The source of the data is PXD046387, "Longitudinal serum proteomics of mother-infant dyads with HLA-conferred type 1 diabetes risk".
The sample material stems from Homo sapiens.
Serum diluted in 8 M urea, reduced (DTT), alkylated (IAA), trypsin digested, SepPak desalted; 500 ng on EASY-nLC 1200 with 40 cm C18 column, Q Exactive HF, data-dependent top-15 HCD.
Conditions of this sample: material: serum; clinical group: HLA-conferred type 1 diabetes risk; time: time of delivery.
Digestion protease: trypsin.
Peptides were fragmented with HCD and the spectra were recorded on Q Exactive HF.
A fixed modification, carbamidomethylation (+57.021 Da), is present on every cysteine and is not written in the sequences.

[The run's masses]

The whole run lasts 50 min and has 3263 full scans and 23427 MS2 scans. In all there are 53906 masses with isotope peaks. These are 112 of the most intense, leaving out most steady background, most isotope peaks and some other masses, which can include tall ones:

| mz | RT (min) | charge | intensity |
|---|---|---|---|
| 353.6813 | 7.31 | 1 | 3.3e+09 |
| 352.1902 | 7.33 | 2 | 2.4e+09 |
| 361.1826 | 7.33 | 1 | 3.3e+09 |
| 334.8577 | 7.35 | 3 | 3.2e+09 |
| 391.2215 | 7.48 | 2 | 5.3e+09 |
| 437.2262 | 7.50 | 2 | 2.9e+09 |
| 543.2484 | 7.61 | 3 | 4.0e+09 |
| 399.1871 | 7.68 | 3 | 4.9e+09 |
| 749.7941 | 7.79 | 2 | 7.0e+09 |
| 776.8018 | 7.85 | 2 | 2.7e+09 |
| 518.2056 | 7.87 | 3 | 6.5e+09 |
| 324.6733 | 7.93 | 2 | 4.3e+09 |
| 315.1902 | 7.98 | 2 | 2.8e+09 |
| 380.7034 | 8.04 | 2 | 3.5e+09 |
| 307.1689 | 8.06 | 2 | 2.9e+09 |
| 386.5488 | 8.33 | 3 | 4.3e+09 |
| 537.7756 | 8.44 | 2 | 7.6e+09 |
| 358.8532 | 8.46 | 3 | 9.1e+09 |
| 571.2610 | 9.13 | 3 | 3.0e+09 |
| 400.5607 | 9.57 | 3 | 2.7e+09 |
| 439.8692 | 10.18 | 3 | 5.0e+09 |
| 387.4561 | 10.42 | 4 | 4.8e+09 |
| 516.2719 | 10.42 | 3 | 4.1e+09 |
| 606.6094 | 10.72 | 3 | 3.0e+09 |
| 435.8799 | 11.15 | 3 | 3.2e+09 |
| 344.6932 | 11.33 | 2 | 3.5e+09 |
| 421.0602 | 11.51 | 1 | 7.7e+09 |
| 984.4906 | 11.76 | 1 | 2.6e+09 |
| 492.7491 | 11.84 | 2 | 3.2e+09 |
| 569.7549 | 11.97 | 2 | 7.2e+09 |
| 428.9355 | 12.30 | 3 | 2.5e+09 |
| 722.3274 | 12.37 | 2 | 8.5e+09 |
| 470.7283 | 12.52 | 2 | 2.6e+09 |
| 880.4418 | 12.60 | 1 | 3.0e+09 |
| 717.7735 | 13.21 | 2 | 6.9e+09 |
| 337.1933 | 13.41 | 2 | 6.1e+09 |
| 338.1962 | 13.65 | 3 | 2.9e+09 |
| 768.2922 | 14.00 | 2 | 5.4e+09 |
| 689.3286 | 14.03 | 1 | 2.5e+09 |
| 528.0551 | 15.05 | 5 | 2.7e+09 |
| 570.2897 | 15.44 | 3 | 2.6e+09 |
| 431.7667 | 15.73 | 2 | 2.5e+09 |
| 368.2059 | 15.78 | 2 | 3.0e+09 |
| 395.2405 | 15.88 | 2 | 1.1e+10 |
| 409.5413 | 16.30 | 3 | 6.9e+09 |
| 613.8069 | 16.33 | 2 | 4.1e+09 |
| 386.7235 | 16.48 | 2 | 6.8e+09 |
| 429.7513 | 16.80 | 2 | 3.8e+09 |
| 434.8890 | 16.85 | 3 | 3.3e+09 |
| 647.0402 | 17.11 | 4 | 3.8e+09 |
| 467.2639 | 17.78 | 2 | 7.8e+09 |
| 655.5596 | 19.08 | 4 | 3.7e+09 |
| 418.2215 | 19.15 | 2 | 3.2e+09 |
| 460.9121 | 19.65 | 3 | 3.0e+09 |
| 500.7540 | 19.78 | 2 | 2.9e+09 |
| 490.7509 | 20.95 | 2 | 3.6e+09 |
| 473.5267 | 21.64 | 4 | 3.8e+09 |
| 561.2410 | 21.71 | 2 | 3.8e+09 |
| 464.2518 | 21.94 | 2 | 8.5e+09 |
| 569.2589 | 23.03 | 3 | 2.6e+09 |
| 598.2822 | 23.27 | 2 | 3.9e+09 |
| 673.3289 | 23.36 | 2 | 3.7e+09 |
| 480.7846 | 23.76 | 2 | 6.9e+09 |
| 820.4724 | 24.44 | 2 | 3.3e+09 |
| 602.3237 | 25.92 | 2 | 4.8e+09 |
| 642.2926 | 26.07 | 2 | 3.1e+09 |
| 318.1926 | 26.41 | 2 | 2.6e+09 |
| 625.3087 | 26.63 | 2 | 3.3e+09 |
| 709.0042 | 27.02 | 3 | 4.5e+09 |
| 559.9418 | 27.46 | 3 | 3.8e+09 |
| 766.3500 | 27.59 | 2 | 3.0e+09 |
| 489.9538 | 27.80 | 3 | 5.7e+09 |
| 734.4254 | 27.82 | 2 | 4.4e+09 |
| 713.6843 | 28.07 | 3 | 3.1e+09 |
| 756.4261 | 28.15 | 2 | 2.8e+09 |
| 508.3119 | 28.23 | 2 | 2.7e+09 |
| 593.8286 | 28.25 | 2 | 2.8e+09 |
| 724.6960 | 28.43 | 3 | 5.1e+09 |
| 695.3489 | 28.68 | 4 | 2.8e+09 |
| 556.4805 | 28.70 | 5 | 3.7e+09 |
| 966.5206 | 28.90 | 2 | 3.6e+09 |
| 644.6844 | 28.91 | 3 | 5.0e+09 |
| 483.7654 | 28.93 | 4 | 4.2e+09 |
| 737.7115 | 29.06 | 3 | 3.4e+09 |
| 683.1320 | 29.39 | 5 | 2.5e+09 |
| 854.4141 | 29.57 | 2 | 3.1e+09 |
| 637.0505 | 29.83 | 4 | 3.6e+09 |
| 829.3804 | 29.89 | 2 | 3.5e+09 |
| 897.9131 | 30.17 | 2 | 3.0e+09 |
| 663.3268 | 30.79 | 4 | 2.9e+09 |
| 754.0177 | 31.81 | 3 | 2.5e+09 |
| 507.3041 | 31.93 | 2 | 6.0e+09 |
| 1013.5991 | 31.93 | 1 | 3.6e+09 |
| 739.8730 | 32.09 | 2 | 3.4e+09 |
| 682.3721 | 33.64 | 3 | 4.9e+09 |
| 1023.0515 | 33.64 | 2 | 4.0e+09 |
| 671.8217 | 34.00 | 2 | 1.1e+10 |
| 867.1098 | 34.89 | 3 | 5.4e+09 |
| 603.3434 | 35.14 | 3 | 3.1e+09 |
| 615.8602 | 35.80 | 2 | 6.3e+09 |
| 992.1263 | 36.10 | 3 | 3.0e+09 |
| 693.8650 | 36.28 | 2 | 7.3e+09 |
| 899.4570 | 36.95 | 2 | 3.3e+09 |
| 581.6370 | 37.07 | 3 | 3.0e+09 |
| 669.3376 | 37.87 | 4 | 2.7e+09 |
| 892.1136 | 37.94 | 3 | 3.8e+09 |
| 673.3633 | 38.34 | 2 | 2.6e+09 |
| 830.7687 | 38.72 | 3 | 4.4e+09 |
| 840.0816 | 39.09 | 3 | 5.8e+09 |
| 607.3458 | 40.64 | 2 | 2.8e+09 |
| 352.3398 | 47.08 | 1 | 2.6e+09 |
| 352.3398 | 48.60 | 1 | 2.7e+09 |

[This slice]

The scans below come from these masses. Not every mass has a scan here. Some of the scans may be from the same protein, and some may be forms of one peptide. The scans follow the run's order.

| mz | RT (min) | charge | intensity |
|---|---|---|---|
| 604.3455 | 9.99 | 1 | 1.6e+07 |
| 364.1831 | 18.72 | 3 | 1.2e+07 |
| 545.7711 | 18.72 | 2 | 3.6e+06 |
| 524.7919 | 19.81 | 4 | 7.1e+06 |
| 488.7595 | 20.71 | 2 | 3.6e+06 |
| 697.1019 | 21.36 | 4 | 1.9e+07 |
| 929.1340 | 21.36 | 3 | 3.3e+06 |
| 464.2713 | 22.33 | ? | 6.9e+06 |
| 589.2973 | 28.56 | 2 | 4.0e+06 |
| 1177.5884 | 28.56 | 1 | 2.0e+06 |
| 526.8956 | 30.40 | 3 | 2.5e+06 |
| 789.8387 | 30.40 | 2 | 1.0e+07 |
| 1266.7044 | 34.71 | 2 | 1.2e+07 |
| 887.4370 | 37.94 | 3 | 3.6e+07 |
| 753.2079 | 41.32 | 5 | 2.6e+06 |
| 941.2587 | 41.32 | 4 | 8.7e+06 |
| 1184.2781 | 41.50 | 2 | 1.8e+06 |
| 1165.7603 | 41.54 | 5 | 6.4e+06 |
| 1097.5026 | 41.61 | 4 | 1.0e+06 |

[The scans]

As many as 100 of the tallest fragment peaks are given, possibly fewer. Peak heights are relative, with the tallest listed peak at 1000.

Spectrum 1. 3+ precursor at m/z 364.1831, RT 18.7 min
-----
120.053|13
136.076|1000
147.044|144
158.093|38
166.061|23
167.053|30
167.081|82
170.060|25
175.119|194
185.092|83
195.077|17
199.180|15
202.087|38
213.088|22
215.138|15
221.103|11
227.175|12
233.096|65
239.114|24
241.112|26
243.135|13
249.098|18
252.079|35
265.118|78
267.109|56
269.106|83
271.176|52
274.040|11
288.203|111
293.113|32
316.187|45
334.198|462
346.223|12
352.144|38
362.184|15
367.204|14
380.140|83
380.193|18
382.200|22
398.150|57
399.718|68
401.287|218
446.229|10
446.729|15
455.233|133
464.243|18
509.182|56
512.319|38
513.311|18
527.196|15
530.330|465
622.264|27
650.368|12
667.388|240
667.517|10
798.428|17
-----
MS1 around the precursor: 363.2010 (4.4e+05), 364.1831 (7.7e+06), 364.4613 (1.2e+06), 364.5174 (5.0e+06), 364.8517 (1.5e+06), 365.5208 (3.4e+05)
Sequences that fit:
1. YEMHELLR	near certain
Source protein: Protein Z-dependent protease inhibitor (SERPINA10, Q9UK55)
Assignments:
136.076 imm Y
158.093 y1-NH3
175.119 y1
199.180 internal LL-CO
215.138 internal EL-CO
227.175 internal LL
239.114 internal HE-CO
241.112 internal MH-CO
243.135 internal EL
249.098 internal HE-H2O
265.118 a2
267.109 internal HE
269.106 internal MH
271.176 y2-NH3
288.203 y2
293.113 b2
334.198 y5++
362.184 internal HEL-H2O
380.140 internal EMH-H2O
380.193 internal HEL
398.150 internal EMH
399.718 y6++
401.287 y3
455.233 y7-H2O++
464.243 y7++
512.319 y4-H2O
530.330 y4
650.368 y5-NH3
667.388 y5
798.428 y6

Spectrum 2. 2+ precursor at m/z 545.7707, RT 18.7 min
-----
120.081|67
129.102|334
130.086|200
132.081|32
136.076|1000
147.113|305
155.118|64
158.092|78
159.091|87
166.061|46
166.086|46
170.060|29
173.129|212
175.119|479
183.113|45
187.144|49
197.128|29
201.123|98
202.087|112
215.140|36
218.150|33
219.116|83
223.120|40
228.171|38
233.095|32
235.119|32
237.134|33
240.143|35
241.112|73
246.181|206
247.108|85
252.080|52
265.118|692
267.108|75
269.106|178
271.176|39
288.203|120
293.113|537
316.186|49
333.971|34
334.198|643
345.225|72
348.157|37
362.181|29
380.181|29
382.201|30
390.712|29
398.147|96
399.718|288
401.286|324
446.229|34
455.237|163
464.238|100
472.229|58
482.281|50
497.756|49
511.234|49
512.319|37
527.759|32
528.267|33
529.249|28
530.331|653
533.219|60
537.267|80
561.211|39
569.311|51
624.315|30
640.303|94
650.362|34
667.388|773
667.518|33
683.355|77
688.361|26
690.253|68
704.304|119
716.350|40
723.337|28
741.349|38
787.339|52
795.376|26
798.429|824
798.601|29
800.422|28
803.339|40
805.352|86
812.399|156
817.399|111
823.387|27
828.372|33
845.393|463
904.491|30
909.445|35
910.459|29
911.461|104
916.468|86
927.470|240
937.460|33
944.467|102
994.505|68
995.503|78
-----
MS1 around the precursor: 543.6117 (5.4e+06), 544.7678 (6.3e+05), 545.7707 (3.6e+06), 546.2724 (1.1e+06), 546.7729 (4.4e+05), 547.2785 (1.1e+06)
Same neutral mass as scan 1, at another charge and at about the same time. The peaks in common include that scan's y2, y3, y4, y5, y5++, y6, y6++ and y7++.
Sequences that fit:
1. YEMHELLR	near certain
Source protein: Protein Z-dependent protease inhibitor (SERPINA10, Q9UK55)
Assignments:
136.076 imm Y
158.092 y1-NH3
175.119 y1
241.112 internal MH-CO
265.118 a2
267.108 internal HE
269.106 internal MH
271.176 y2-NH3
288.203 y2
293.113 b2
334.198 y5++
390.712 y6-H2O++
398.147 internal EMH
399.718 y6++
401.286 y3
455.237 y7-H2O++
464.238 y7++
511.234 internal MHEL
512.319 y4-H2O
530.331 y4
533.219 a4
561.211 b4
650.362 y5-NH3
667.388 y5
690.253 b5
798.429 y6
803.339 b6
927.470 y7
Likely also present: WERPFEVK, 2+, precursor 545.79. Ions: y1 147.113, y2 246.181, b3 472.229, b5 716.350, b6 845.393, y7 904.491, b7 944.467

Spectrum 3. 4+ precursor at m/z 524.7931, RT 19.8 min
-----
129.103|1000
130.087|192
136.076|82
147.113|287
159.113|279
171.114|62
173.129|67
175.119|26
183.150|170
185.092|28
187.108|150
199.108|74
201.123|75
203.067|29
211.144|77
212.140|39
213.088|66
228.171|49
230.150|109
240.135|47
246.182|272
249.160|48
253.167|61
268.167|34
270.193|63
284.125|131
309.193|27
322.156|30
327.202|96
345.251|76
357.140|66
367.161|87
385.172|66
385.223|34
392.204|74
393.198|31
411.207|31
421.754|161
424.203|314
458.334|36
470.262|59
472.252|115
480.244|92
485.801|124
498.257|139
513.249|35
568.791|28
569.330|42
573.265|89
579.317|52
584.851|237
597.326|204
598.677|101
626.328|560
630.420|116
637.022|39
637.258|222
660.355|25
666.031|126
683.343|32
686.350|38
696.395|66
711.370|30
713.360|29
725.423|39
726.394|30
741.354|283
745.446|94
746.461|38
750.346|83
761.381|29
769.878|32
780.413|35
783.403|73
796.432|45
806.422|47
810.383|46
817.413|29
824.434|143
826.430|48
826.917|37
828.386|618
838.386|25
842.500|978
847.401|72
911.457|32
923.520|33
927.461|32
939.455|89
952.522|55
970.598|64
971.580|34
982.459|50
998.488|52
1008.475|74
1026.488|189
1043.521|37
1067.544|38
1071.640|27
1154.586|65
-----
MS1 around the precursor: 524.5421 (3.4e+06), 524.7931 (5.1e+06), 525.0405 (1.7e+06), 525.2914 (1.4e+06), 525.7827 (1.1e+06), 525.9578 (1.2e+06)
Sequences that fit: not identified

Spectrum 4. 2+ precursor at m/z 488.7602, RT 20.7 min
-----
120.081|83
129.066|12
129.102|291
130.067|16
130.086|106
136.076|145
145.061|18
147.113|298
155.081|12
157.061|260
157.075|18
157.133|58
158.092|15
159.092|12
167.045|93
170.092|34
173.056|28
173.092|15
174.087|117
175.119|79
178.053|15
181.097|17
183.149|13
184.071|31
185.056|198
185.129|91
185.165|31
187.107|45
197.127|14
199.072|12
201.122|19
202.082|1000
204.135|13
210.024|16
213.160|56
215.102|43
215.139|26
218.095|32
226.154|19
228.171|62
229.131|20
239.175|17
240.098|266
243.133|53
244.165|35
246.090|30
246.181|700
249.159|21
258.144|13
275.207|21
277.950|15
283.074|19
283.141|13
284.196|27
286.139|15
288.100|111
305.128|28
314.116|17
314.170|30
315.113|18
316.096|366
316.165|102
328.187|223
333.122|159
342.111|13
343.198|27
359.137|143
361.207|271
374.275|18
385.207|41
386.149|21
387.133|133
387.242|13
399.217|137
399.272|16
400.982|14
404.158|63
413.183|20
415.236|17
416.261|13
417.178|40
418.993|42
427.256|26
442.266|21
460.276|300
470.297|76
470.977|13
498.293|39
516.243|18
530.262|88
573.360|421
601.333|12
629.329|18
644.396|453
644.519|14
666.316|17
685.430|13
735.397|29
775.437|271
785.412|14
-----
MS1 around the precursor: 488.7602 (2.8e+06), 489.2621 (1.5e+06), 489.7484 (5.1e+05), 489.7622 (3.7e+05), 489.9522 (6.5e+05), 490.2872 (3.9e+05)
Sequences that fit:
1. SNMAIVDVK	near certain
Source protein: Alpha-2-macroglobulin (A2M, P01023)
Assignments:
129.102 y1-H2O
130.086 y1-NH3
147.113 y1
157.133 internal AI-CO
174.087 a2
184.071 b2-H2O
185.056 b2-NH3
185.129 internal AI
185.165 internal IV-CO
187.107 internal VD-CO
202.082 b2
213.160 internal IV
215.102 internal VD
218.095 internal NM-CO
228.171 y2-H2O
246.090 internal NM
246.181 y2
284.196 internal AIV
305.128 a3
314.170 internal VDV
315.113 b3-H2O
316.096 b3-NH3
328.187 internal IVD
333.122 b3
343.198 y3-H2O
361.207 y3
386.149 b4-H2O
387.133 b4-NH3
404.158 b4
415.236 internal MAIV
427.256 internal IVDV
442.266 y4-H2O
460.276 y4
573.360 y5
644.396 y6
775.437 y7

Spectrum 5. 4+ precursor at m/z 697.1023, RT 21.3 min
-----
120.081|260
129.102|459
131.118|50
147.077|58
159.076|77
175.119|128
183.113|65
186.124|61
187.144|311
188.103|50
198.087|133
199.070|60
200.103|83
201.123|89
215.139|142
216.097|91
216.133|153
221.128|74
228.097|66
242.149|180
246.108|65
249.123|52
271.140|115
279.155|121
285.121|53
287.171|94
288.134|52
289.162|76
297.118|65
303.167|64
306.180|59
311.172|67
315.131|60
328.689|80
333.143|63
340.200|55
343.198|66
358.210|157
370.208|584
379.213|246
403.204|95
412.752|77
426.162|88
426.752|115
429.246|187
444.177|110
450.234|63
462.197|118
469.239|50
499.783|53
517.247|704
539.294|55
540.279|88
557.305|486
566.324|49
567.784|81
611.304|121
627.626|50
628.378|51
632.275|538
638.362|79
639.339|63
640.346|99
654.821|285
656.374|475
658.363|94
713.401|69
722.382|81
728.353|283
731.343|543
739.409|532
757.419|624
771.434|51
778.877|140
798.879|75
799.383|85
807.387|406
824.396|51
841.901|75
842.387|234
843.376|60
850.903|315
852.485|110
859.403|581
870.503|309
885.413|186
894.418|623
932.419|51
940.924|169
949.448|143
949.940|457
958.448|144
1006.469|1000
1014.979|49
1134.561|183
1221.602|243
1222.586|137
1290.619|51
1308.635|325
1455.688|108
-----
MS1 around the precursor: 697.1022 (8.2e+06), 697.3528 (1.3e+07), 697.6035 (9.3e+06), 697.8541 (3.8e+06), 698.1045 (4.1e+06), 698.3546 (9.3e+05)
Sequences that fit:
1. TGKAAQVTIQSSGTFSSKFQVDNNNR	near certain
Source protein: Alpha-2-macroglobulin (A2M, P01023)
Assignments:
120.081 imm F
159.076 b2
175.119 y1
183.113 internal VT-H2O
186.124 internal GK
187.144 internal TI-CO
188.103 internal QS-CO
198.087 internal QS-H2O
200.103 internal AQ
201.123 internal VT
215.139 internal TI
216.097 internal QS
216.133 internal SK
221.128 internal TF-CO
228.097 internal SGT-H2O
242.149 internal IQ
246.108 internal SGT
249.123 internal TF
271.140 internal AAQ
279.155 b6++
287.171 b3
289.162 y2
303.167 internal SSK
328.689 b7++
333.143 internal SSGT
340.200 b4-H2O
343.198 internal TIQ
358.210 b4
370.208 b8-H2O++
379.213 b8++
403.204 y3
426.752 b9-H2O++
429.246 b5
450.234 internal FSSK
499.783 b10++
517.247 y4
539.294 b6-H2O
540.279 b6-NH3
557.305 b6
567.784 y9++
611.304 y10++
628.378 a7
632.275 y5
638.362 b7-H2O
639.339 b7-NH3
654.821 y11++
656.374 b7
728.353 y12++
731.343 y6
739.409 b8-H2O
757.419 b8
778.877 y13++
798.879 y14-NH3++
799.383 y14-NH3++ isotope
807.387 y14++
841.901 y15-H2O++
850.903 y15++
859.403 y7
870.503 b9
885.413 y16-H2O++
894.418 y16++
949.448 y17-H2O++
949.940 y17-NH3++
958.448 y17++
1006.469 y8
1134.561 y9
1221.602 y10
1290.619 y11-H2O
1308.635 y11
1455.688 y12

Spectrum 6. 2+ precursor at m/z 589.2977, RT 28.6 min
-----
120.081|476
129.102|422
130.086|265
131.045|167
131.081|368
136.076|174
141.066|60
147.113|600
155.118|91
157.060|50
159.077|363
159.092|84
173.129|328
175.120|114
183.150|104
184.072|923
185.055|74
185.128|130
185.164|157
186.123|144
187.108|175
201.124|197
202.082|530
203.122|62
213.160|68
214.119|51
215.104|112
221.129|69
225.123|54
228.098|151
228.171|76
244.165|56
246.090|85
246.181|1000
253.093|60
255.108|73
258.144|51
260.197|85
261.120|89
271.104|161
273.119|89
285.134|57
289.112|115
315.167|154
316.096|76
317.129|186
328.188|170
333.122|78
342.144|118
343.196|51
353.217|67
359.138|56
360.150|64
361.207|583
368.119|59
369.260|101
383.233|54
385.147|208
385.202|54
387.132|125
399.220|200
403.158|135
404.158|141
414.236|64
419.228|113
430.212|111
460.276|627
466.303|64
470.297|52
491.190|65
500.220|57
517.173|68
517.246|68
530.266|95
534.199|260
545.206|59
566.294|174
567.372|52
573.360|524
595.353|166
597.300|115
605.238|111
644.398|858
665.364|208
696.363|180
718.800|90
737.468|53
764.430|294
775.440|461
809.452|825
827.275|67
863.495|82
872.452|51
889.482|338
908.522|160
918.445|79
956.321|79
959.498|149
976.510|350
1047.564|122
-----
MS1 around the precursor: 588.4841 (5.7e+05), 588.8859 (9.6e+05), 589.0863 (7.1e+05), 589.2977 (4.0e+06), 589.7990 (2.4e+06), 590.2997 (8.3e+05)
Relative to scan 4, this peptide measures about 201.07 Da heavier. Recurring here: that scan's y1, y2, y3, y4, y5, y6 and y7. Moved by the same mass: that scan's b2 to 403.158 (b4 here), b3 to 534.199 (b5 here), b4 to 605.238 (b6 here).
Sequences that fit:
1. [Carbamyl]-SASNMAIVDVK	very likely
Source protein: Alpha-2-macroglobulin (A2M, P01023)
Assignments:
129.102 y1-H2O
130.086 y1-NH3
131.045 b1
131.081 internal AS-CO
141.066 internal AS-H2O
147.113 y1
159.077 internal AS
184.072 b2-H2O
185.128 internal AI
185.164 internal IV-CO
187.108 internal VD-CO
202.082 b2
213.160 internal IV
215.104 internal VD
228.171 y2-H2O
246.090 internal NM
246.181 y2
255.108 internal ASN-H2O
261.120 a3
271.104 b3-H2O
273.119 internal ASN
289.112 b3
317.129 internal NMA
328.188 internal IVD
333.122 internal SNM
343.196 y3-H2O
361.207 y3
385.147 b4-H2O
399.220 internal AIVD
403.158 b4
404.158 internal ASNM
430.212 internal NMAI
460.276 y4
517.173 b5-NH3
534.199 b5
573.360 y5
605.238 b6
644.398 y6
775.440 y7
872.452 y8-NH3
889.482 y8
976.510 y9

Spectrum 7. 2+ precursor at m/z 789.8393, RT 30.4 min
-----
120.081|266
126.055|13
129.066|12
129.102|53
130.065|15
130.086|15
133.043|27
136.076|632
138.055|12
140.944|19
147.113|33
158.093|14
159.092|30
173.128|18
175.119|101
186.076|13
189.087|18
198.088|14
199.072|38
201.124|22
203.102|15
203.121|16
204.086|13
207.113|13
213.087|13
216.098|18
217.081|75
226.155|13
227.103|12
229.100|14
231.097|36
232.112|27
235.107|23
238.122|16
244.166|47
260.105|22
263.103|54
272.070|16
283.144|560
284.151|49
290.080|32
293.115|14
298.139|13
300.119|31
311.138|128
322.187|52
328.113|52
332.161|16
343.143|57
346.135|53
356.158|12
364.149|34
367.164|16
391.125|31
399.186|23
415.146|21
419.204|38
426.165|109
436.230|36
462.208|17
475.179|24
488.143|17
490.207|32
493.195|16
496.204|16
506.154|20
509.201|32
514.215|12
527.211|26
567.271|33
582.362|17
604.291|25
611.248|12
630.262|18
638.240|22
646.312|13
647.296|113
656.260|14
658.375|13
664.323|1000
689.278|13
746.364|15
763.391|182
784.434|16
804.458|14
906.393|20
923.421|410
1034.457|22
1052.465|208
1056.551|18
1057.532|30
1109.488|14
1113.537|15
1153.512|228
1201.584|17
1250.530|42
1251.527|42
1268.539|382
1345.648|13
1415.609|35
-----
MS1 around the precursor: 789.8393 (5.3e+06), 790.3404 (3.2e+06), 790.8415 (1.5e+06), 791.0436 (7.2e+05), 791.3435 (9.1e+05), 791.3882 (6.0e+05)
Sequences that fit:
1. YFDTECVPMNFR	near certain
Source protein: Protein Z-dependent protease inhibitor (SERPINA10, Q9UK55)
Assignments:
120.081 imm F
133.043 imm C(cam)
136.076 imm Y
158.093 y1-NH3
175.119 y1
189.087 internal DT-CO
199.072 internal DT-H2O
203.102 internal TE-CO
213.087 internal TE-H2O
217.081 internal DT
229.100 internal PM
231.097 internal TE
232.112 internal CV-CO
235.107 internal FD-CO
260.105 internal CV
263.103 internal FD
272.070 internal EC-H2O
283.144 a2
290.080 internal EC
311.138 b2
322.187 y2
343.143 internal PMN
364.149 internal FDT
391.125 internal TEC
419.204 y3-NH3
426.165 b3
436.230 y3
493.195 internal FDTE
506.154 internal DTEC
509.201 b4-H2O
527.211 b4
567.271 y4
638.240 b5-H2O
647.296 y5-NH3
656.260 b5
664.323 y5
746.364 y6-NH3
763.391 y6
906.393 y7-NH3
923.421 y7
1034.457 y8-H2O
1052.465 y8
1153.512 y9
1250.530 y10-H2O
1251.527 y10-H2O isotope
1268.539 y10
1415.609 y11

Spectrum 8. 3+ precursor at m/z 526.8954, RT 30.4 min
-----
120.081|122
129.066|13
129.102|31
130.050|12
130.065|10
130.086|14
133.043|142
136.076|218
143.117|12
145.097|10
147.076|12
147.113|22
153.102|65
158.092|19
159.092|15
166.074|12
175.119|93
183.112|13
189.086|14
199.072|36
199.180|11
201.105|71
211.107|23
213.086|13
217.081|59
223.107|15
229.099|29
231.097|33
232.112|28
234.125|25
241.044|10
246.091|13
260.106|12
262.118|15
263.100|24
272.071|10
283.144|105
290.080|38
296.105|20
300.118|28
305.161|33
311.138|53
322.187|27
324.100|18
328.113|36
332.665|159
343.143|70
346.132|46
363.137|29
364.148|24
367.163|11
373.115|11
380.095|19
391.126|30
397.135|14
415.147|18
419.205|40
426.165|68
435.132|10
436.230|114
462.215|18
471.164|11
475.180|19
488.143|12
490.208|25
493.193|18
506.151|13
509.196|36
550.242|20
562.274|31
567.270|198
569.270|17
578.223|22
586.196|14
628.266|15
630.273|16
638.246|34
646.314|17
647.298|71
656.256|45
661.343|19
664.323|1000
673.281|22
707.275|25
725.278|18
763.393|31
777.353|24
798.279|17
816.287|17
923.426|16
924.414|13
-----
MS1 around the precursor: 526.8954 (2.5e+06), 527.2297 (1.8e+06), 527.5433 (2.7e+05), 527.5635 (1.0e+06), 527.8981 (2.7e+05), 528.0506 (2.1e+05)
Same neutral mass as scan 7, at another charge and at about the same time. Recurring here: scan 7's b5, y1, y2, y3, y4, y5, y6 and y7.
Sequences that fit:
1. YFDTECVPMNFR	near certain
Source protein: Protein Z-dependent protease inhibitor (SERPINA10, Q9UK55)
Assignments:
120.081 imm F
133.043 imm C(cam)
136.076 imm Y
158.092 y1-NH3
175.119 y1
189.086 internal DT-CO
199.072 internal DT-H2O
201.105 internal PM-CO
213.086 internal TE-H2O
217.081 internal DT
229.099 internal PM
231.097 internal TE
232.112 internal CV-CO
234.125 internal NF-CO
246.091 internal MN
260.106 internal CV
262.118 internal NF
272.071 internal EC-H2O
283.144 a2
290.080 internal EC
305.161 y2-NH3
311.138 b2
322.187 y2
332.665 y5++
343.143 internal PMN
364.148 internal FDT
373.115 internal TEC-H2O
391.126 internal TEC
419.205 y3-NH3
426.165 b3
436.230 y3
462.215 y7++
490.208 internal PMNF
493.193 internal FDTE
506.151 internal DTEC
550.242 y4-NH3
567.270 y4
638.246 b5-H2O
647.298 y5-NH3
656.256 b5
664.323 y5
763.393 y6
798.279 b6-H2O
816.287 b6
923.426 y7

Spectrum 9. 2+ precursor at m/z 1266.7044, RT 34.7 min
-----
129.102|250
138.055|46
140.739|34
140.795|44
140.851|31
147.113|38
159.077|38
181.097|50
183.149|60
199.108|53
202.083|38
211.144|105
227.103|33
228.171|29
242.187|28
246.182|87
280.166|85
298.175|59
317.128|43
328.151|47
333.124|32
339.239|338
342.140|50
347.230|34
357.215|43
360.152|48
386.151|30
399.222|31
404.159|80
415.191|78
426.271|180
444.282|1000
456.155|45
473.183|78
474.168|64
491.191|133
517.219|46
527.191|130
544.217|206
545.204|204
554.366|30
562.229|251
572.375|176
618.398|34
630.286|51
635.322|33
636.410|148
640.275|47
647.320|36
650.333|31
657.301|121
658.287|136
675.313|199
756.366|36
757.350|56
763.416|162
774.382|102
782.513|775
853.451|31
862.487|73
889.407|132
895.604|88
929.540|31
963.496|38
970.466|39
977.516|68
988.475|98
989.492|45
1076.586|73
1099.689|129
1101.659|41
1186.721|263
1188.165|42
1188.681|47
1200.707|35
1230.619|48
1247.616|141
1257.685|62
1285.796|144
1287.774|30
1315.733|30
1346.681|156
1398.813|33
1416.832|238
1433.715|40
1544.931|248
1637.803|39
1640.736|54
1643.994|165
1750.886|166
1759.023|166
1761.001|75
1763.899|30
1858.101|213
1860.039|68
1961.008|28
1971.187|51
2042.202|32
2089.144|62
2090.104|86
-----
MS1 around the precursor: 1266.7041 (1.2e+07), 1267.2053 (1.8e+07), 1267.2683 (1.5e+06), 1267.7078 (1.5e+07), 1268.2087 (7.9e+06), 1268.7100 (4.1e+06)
Sequences that fit:
1. SASNMAIVDVKMVSGFIPLKPTVK	near certain
Source protein: Alpha-2-macroglobulin (A2M, P01023)
Assignments:
129.102 y1-H2O
147.113 y1
159.077 b2
181.097 internal PT-H2O
183.149 internal IP-CO
199.108 internal PT
202.083 internal SN
211.144 internal IP
228.171 y2-H2O
242.187 internal LK
246.182 y2
280.166 internal PTV-H2O
298.175 internal PTV
317.128 internal NMA
333.124 internal SNM
339.239 internal PLK
342.140 b4-H2O
347.230 y3
360.152 b4
399.222 internal AIVD
404.159 internal ASNM
426.271 y4-H2O
444.282 y4
473.183 b5-H2O
474.168 b5-NH3
491.191 b5
544.217 b6-H2O
545.204 b6-NH3
554.366 y5-H2O
562.229 b6
572.375 y5
636.410 internal PLKPTV
647.320 a7
657.301 b7-H2O
658.287 b7-NH3
675.313 b7
756.366 b8-H2O
757.350 b8-NH3
774.382 b8
782.513 y7
889.407 b9
895.604 y8
929.540 y17++
970.466 b10-H2O
988.475 b10
1099.689 y10
1186.721 y11
1247.616 b12
1257.685 precursor-H2O++
1285.796 y12
1346.681 b13
1398.813 y13-H2O
1416.832 y13
1433.715 b14
1544.931 y14
1637.803 b16
1643.994 y15
1750.886 b17
1759.023 y16
1858.101 y17
1961.008 b19
1971.187 y18
2042.202 y19

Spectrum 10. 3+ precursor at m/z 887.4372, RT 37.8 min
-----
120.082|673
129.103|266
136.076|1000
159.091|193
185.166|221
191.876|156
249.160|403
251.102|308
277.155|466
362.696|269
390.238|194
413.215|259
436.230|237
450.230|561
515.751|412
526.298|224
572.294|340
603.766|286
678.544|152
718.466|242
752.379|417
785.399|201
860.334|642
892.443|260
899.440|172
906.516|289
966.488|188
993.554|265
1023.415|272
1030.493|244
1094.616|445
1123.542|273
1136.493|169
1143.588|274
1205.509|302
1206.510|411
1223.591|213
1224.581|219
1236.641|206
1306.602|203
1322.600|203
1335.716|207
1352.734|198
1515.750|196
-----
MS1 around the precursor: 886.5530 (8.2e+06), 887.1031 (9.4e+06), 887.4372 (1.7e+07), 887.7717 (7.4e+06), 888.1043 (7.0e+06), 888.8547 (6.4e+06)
Sequences that fit:
1. VDRPFHFMIYEETSGMLLFLGR via the M+2 peak	very likely
Source protein: Protein Z-dependent protease inhibitor (SERPINA10, Q9UK55)
Assignments:
120.082 imm F
136.076 imm Y
249.160 internal IY-CO
277.155 internal IY
450.230 b7++
515.751 b8++
572.294 b9++
718.466 y6
752.379 b6
899.440 b7
906.516 y8
993.554 y9
1030.493 b8
1094.616 y10
1143.588 b9
1515.750 y13

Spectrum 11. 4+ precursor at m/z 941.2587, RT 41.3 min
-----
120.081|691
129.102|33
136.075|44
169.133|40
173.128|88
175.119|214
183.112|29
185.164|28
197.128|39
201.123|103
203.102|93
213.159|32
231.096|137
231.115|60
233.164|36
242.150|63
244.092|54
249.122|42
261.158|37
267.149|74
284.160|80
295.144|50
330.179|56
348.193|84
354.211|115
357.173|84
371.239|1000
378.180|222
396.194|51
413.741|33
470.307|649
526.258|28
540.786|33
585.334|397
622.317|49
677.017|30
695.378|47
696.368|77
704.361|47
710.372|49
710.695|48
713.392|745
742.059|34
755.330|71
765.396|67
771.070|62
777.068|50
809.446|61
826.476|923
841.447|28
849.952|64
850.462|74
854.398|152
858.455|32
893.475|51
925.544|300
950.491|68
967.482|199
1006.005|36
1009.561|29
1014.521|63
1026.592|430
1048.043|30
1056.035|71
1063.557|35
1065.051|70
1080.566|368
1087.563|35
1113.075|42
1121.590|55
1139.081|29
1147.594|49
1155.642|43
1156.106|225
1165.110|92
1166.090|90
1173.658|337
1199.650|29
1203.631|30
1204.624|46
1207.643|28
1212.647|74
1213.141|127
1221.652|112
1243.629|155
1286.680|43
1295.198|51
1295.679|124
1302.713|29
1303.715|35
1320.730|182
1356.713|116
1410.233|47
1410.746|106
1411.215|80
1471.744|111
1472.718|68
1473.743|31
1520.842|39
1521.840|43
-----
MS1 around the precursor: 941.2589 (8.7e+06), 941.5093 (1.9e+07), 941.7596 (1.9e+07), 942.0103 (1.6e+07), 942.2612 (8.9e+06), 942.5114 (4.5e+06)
Sequences that fit:
1. TEVSSNHVLIYLDKVSNQTLSLFFTVLQDVPVR	near certain
Source protein: Alpha-2-macroglobulin (A2M, P01023)
Assignments:
120.081 imm F
136.075 imm Y
169.133 internal VP-CO
173.128 internal LS-CO
175.119 y1
183.112 internal LS-H2O
185.164 internal VL-CO
197.128 internal VP
201.123 internal LS
203.102 a2
213.159 internal VL
231.096 b2
233.164 internal LF-CO
242.150 internal LQ
244.092 internal QD
249.122 internal FT
261.158 internal LF
267.149 internal FF-CO
295.144 internal FF
348.193 y6-H2O++
354.211 y3-NH3
357.173 internal LQD
371.239 y3
378.180 internal FFT-H2O
396.194 internal FFT
413.741 y7++
470.307 y4
540.786 b10++
585.334 y5
622.317 b11++
695.378 y6-H2O
696.368 y6-NH3
710.372 b19+++
713.392 y6
755.330 b7
777.068 b21+++
809.446 y7-NH3
826.476 y7
841.447 b15-NH3++
849.952 b15++
854.398 b8
893.475 b16++
925.544 y8
950.491 b17++
967.482 b9
1006.005 b18-NH3++
1009.561 y9-NH3
1014.521 b18++
1026.592 y9
1056.035 b19-H2O++
1065.051 b19++
1080.566 b10
1113.075 b20-NH3++
1121.590 b20++
1155.642 y10-H2O
1156.106 b21-H2O++
1165.110 b21++
1173.658 y10
1212.647 b22-H2O++
1213.141 b22-NH3++
1221.652 b22++
1243.629 b11
1302.713 y11-H2O
1303.715 y11-H2O isotope
1320.730 y11
1356.713 b12
1410.233 b25-H2O++
1410.746 b25-H2O++ isotope
1471.744 b13
1520.842 y13
1521.840 y13 isotope

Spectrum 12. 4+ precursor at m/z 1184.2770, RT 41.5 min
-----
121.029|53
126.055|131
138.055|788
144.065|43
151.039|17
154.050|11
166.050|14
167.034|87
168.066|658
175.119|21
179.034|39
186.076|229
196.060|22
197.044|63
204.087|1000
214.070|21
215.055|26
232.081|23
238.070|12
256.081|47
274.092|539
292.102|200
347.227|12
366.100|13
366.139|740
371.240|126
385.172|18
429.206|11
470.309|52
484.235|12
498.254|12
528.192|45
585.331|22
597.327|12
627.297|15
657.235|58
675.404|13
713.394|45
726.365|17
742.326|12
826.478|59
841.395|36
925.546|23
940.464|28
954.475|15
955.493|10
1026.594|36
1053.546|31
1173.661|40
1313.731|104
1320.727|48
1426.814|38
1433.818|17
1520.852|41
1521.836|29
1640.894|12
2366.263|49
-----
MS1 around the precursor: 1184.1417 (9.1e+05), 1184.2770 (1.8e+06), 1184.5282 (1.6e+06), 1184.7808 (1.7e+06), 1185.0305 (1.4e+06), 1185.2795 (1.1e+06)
Sequences that fit: unassigned

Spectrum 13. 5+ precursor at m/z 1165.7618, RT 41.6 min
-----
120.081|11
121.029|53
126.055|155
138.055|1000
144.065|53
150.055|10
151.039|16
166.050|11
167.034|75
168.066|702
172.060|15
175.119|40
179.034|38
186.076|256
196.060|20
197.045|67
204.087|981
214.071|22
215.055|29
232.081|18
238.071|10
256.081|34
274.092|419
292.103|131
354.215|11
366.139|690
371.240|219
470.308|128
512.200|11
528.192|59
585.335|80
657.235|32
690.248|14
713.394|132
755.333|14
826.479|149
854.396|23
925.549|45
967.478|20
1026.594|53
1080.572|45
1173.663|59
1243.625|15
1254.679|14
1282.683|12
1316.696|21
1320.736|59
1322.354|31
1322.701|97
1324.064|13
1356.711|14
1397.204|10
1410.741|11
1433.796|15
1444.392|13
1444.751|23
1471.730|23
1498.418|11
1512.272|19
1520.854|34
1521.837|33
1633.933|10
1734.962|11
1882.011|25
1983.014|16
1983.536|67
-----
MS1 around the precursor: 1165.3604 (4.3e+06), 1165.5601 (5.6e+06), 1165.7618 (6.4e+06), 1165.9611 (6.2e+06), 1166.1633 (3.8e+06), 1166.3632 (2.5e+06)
Sequences that fit:
1. TEVSSNHVLIYLDKVSNQTLSLFFTVLQDVPVR with an N-glycan of about 2061 Da, composition not settled, taking the precursor as the M+2 isotope peak	very likely
Source protein: Alpha-2-macroglobulin (A2M, P01023)
Assignments:
120.081 imm F
138.055 oxonium HexNAc fragment
144.065 oxonium HexNAc fragment
168.066 oxonium HexNAc-2H2O
175.119 y1
186.076 oxonium HexNAc-H2O
204.087 oxonium HexNAc
354.215 y3-NH3
366.139 oxonium HexHexNAc
371.240 y3
470.308 y4
512.200 oxonium HexHexNAcFuc
528.192 oxonium Hex2HexNAc
585.335 y5
713.394 y6
755.333 b7
826.479 y7
854.396 b8
925.549 y8
967.478 b9
1026.594 y9
1080.572 b10
1173.663 y10
1243.625 b11
1254.679 Y0+++
1320.736 y11
1322.354 Y1+++
1356.711 b12
1410.741 b25-NH3++
1433.796 y12
1471.730 b13
1520.854 y13
1633.933 y14
1734.962 y15
1983.014 Y1++

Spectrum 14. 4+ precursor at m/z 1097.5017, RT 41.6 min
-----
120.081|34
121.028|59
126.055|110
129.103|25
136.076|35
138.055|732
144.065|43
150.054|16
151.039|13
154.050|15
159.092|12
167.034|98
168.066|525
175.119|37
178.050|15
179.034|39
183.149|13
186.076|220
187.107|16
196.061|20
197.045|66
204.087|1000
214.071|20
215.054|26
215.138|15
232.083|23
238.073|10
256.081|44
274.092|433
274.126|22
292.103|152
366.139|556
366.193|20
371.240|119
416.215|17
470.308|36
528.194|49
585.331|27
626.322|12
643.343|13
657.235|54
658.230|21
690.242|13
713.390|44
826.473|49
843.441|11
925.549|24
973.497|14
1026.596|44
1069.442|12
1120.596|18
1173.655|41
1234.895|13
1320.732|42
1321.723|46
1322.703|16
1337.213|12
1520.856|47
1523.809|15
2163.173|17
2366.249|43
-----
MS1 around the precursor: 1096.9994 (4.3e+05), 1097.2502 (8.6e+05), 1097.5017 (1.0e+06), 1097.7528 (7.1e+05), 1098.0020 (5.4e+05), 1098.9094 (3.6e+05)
Sequences that fit:
1. VSNQTLSLFFTVLQDVPVR with an N-glycan of about 2223 Da, composition not settled, taking the precursor as the M+1 isotope peak	very likely
Source protein: Alpha-2-macroglobulin (A2M, P01023)
Assignments:
120.081 imm F
138.055 oxonium HexNAc fragment
144.065 oxonium HexNAc fragment
168.066 oxonium HexNAc-2H2O
175.119 y1
186.076 oxonium HexNAc-H2O
187.107 b2
204.087 oxonium HexNAc
215.138 internal TL
366.139 oxonium HexHexNAc
371.240 y3
470.308 y4
528.194 oxonium Hex2HexNAc
585.331 y5
626.322 b6-NH3
643.343 b6
713.390 y6
826.473 y7
843.441 b8
925.549 y8
973.497 b9-NH3
1026.596 y9
1173.655 y10
1320.732 y11
1520.856 y13
2163.173 Y0
2366.249 Y1

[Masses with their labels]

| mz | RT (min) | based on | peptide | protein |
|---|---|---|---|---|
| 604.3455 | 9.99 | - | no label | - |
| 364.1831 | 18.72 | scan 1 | YEMHELLR | SERPINA10 |
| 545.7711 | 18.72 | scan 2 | YEMHELLR | SERPINA10 |
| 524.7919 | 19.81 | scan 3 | no label | - |
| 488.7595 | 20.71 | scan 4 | SNMAIVDVK | A2M |
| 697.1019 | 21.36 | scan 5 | TGKAAQVTIQSSGTFSSKFQVDNNNR | A2M |
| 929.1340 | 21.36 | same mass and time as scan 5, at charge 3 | TGKAAQVTIQSSGTFSSKFQVDNNNR | A2M |
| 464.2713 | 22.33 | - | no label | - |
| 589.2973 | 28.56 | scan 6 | [Carbamyl]-SASNMAIVDVK | A2M |
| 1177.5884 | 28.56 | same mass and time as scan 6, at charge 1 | [Carbamyl]-SASNMAIVDVK | A2M |
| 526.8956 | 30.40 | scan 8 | YFDTECVPMNFR | SERPINA10 |
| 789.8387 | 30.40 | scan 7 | YFDTECVPMNFR | SERPINA10 |
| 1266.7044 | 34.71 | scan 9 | SASNMAIVDVKMVSGFIPLKPTVK | A2M |
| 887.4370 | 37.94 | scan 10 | VDRPFHFMIYEETSGMLLFLGR via the M+2 peak | SERPINA10 |
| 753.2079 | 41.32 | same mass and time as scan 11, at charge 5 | TEVSSNHVLIYLDKVSNQTLSLFFTVLQDVPVR | A2M |
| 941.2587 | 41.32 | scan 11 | TEVSSNHVLIYLDKVSNQTLSLFFTVLQDVPVR | A2M |
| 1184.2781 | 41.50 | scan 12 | no label | - |
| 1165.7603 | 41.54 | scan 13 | TEVSSNHVLIYLDKVSNQTLSLFFTVLQDVPVR, glycosylated (about 2061 Da of glycan, composition uncertain), taking the precursor as the M+2 isotope peak | A2M |
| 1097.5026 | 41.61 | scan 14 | VSNQTLSLFFTVLQDVPVR, glycosylated (about 2223 Da of glycan, composition uncertain), taking the precursor as the M+1 isotope peak | A2M |

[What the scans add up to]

- Scans 1, 2, 7, 8 and 10: 3 peptides of Protein Z-dependent protease inhibitor (SERPINA10, Q9UK55). These scans cover residues 185-196, 346-353 and 416-437 of its 444 residues.
- Scans 4, 5, 6, 9, 11, 13 and 14: 6 peptides of Alpha-2-macroglobulin (A2M, P01023). These scans cover residues 1272-1297, 1374-1397 and 1408-1440 of its 1474 residues.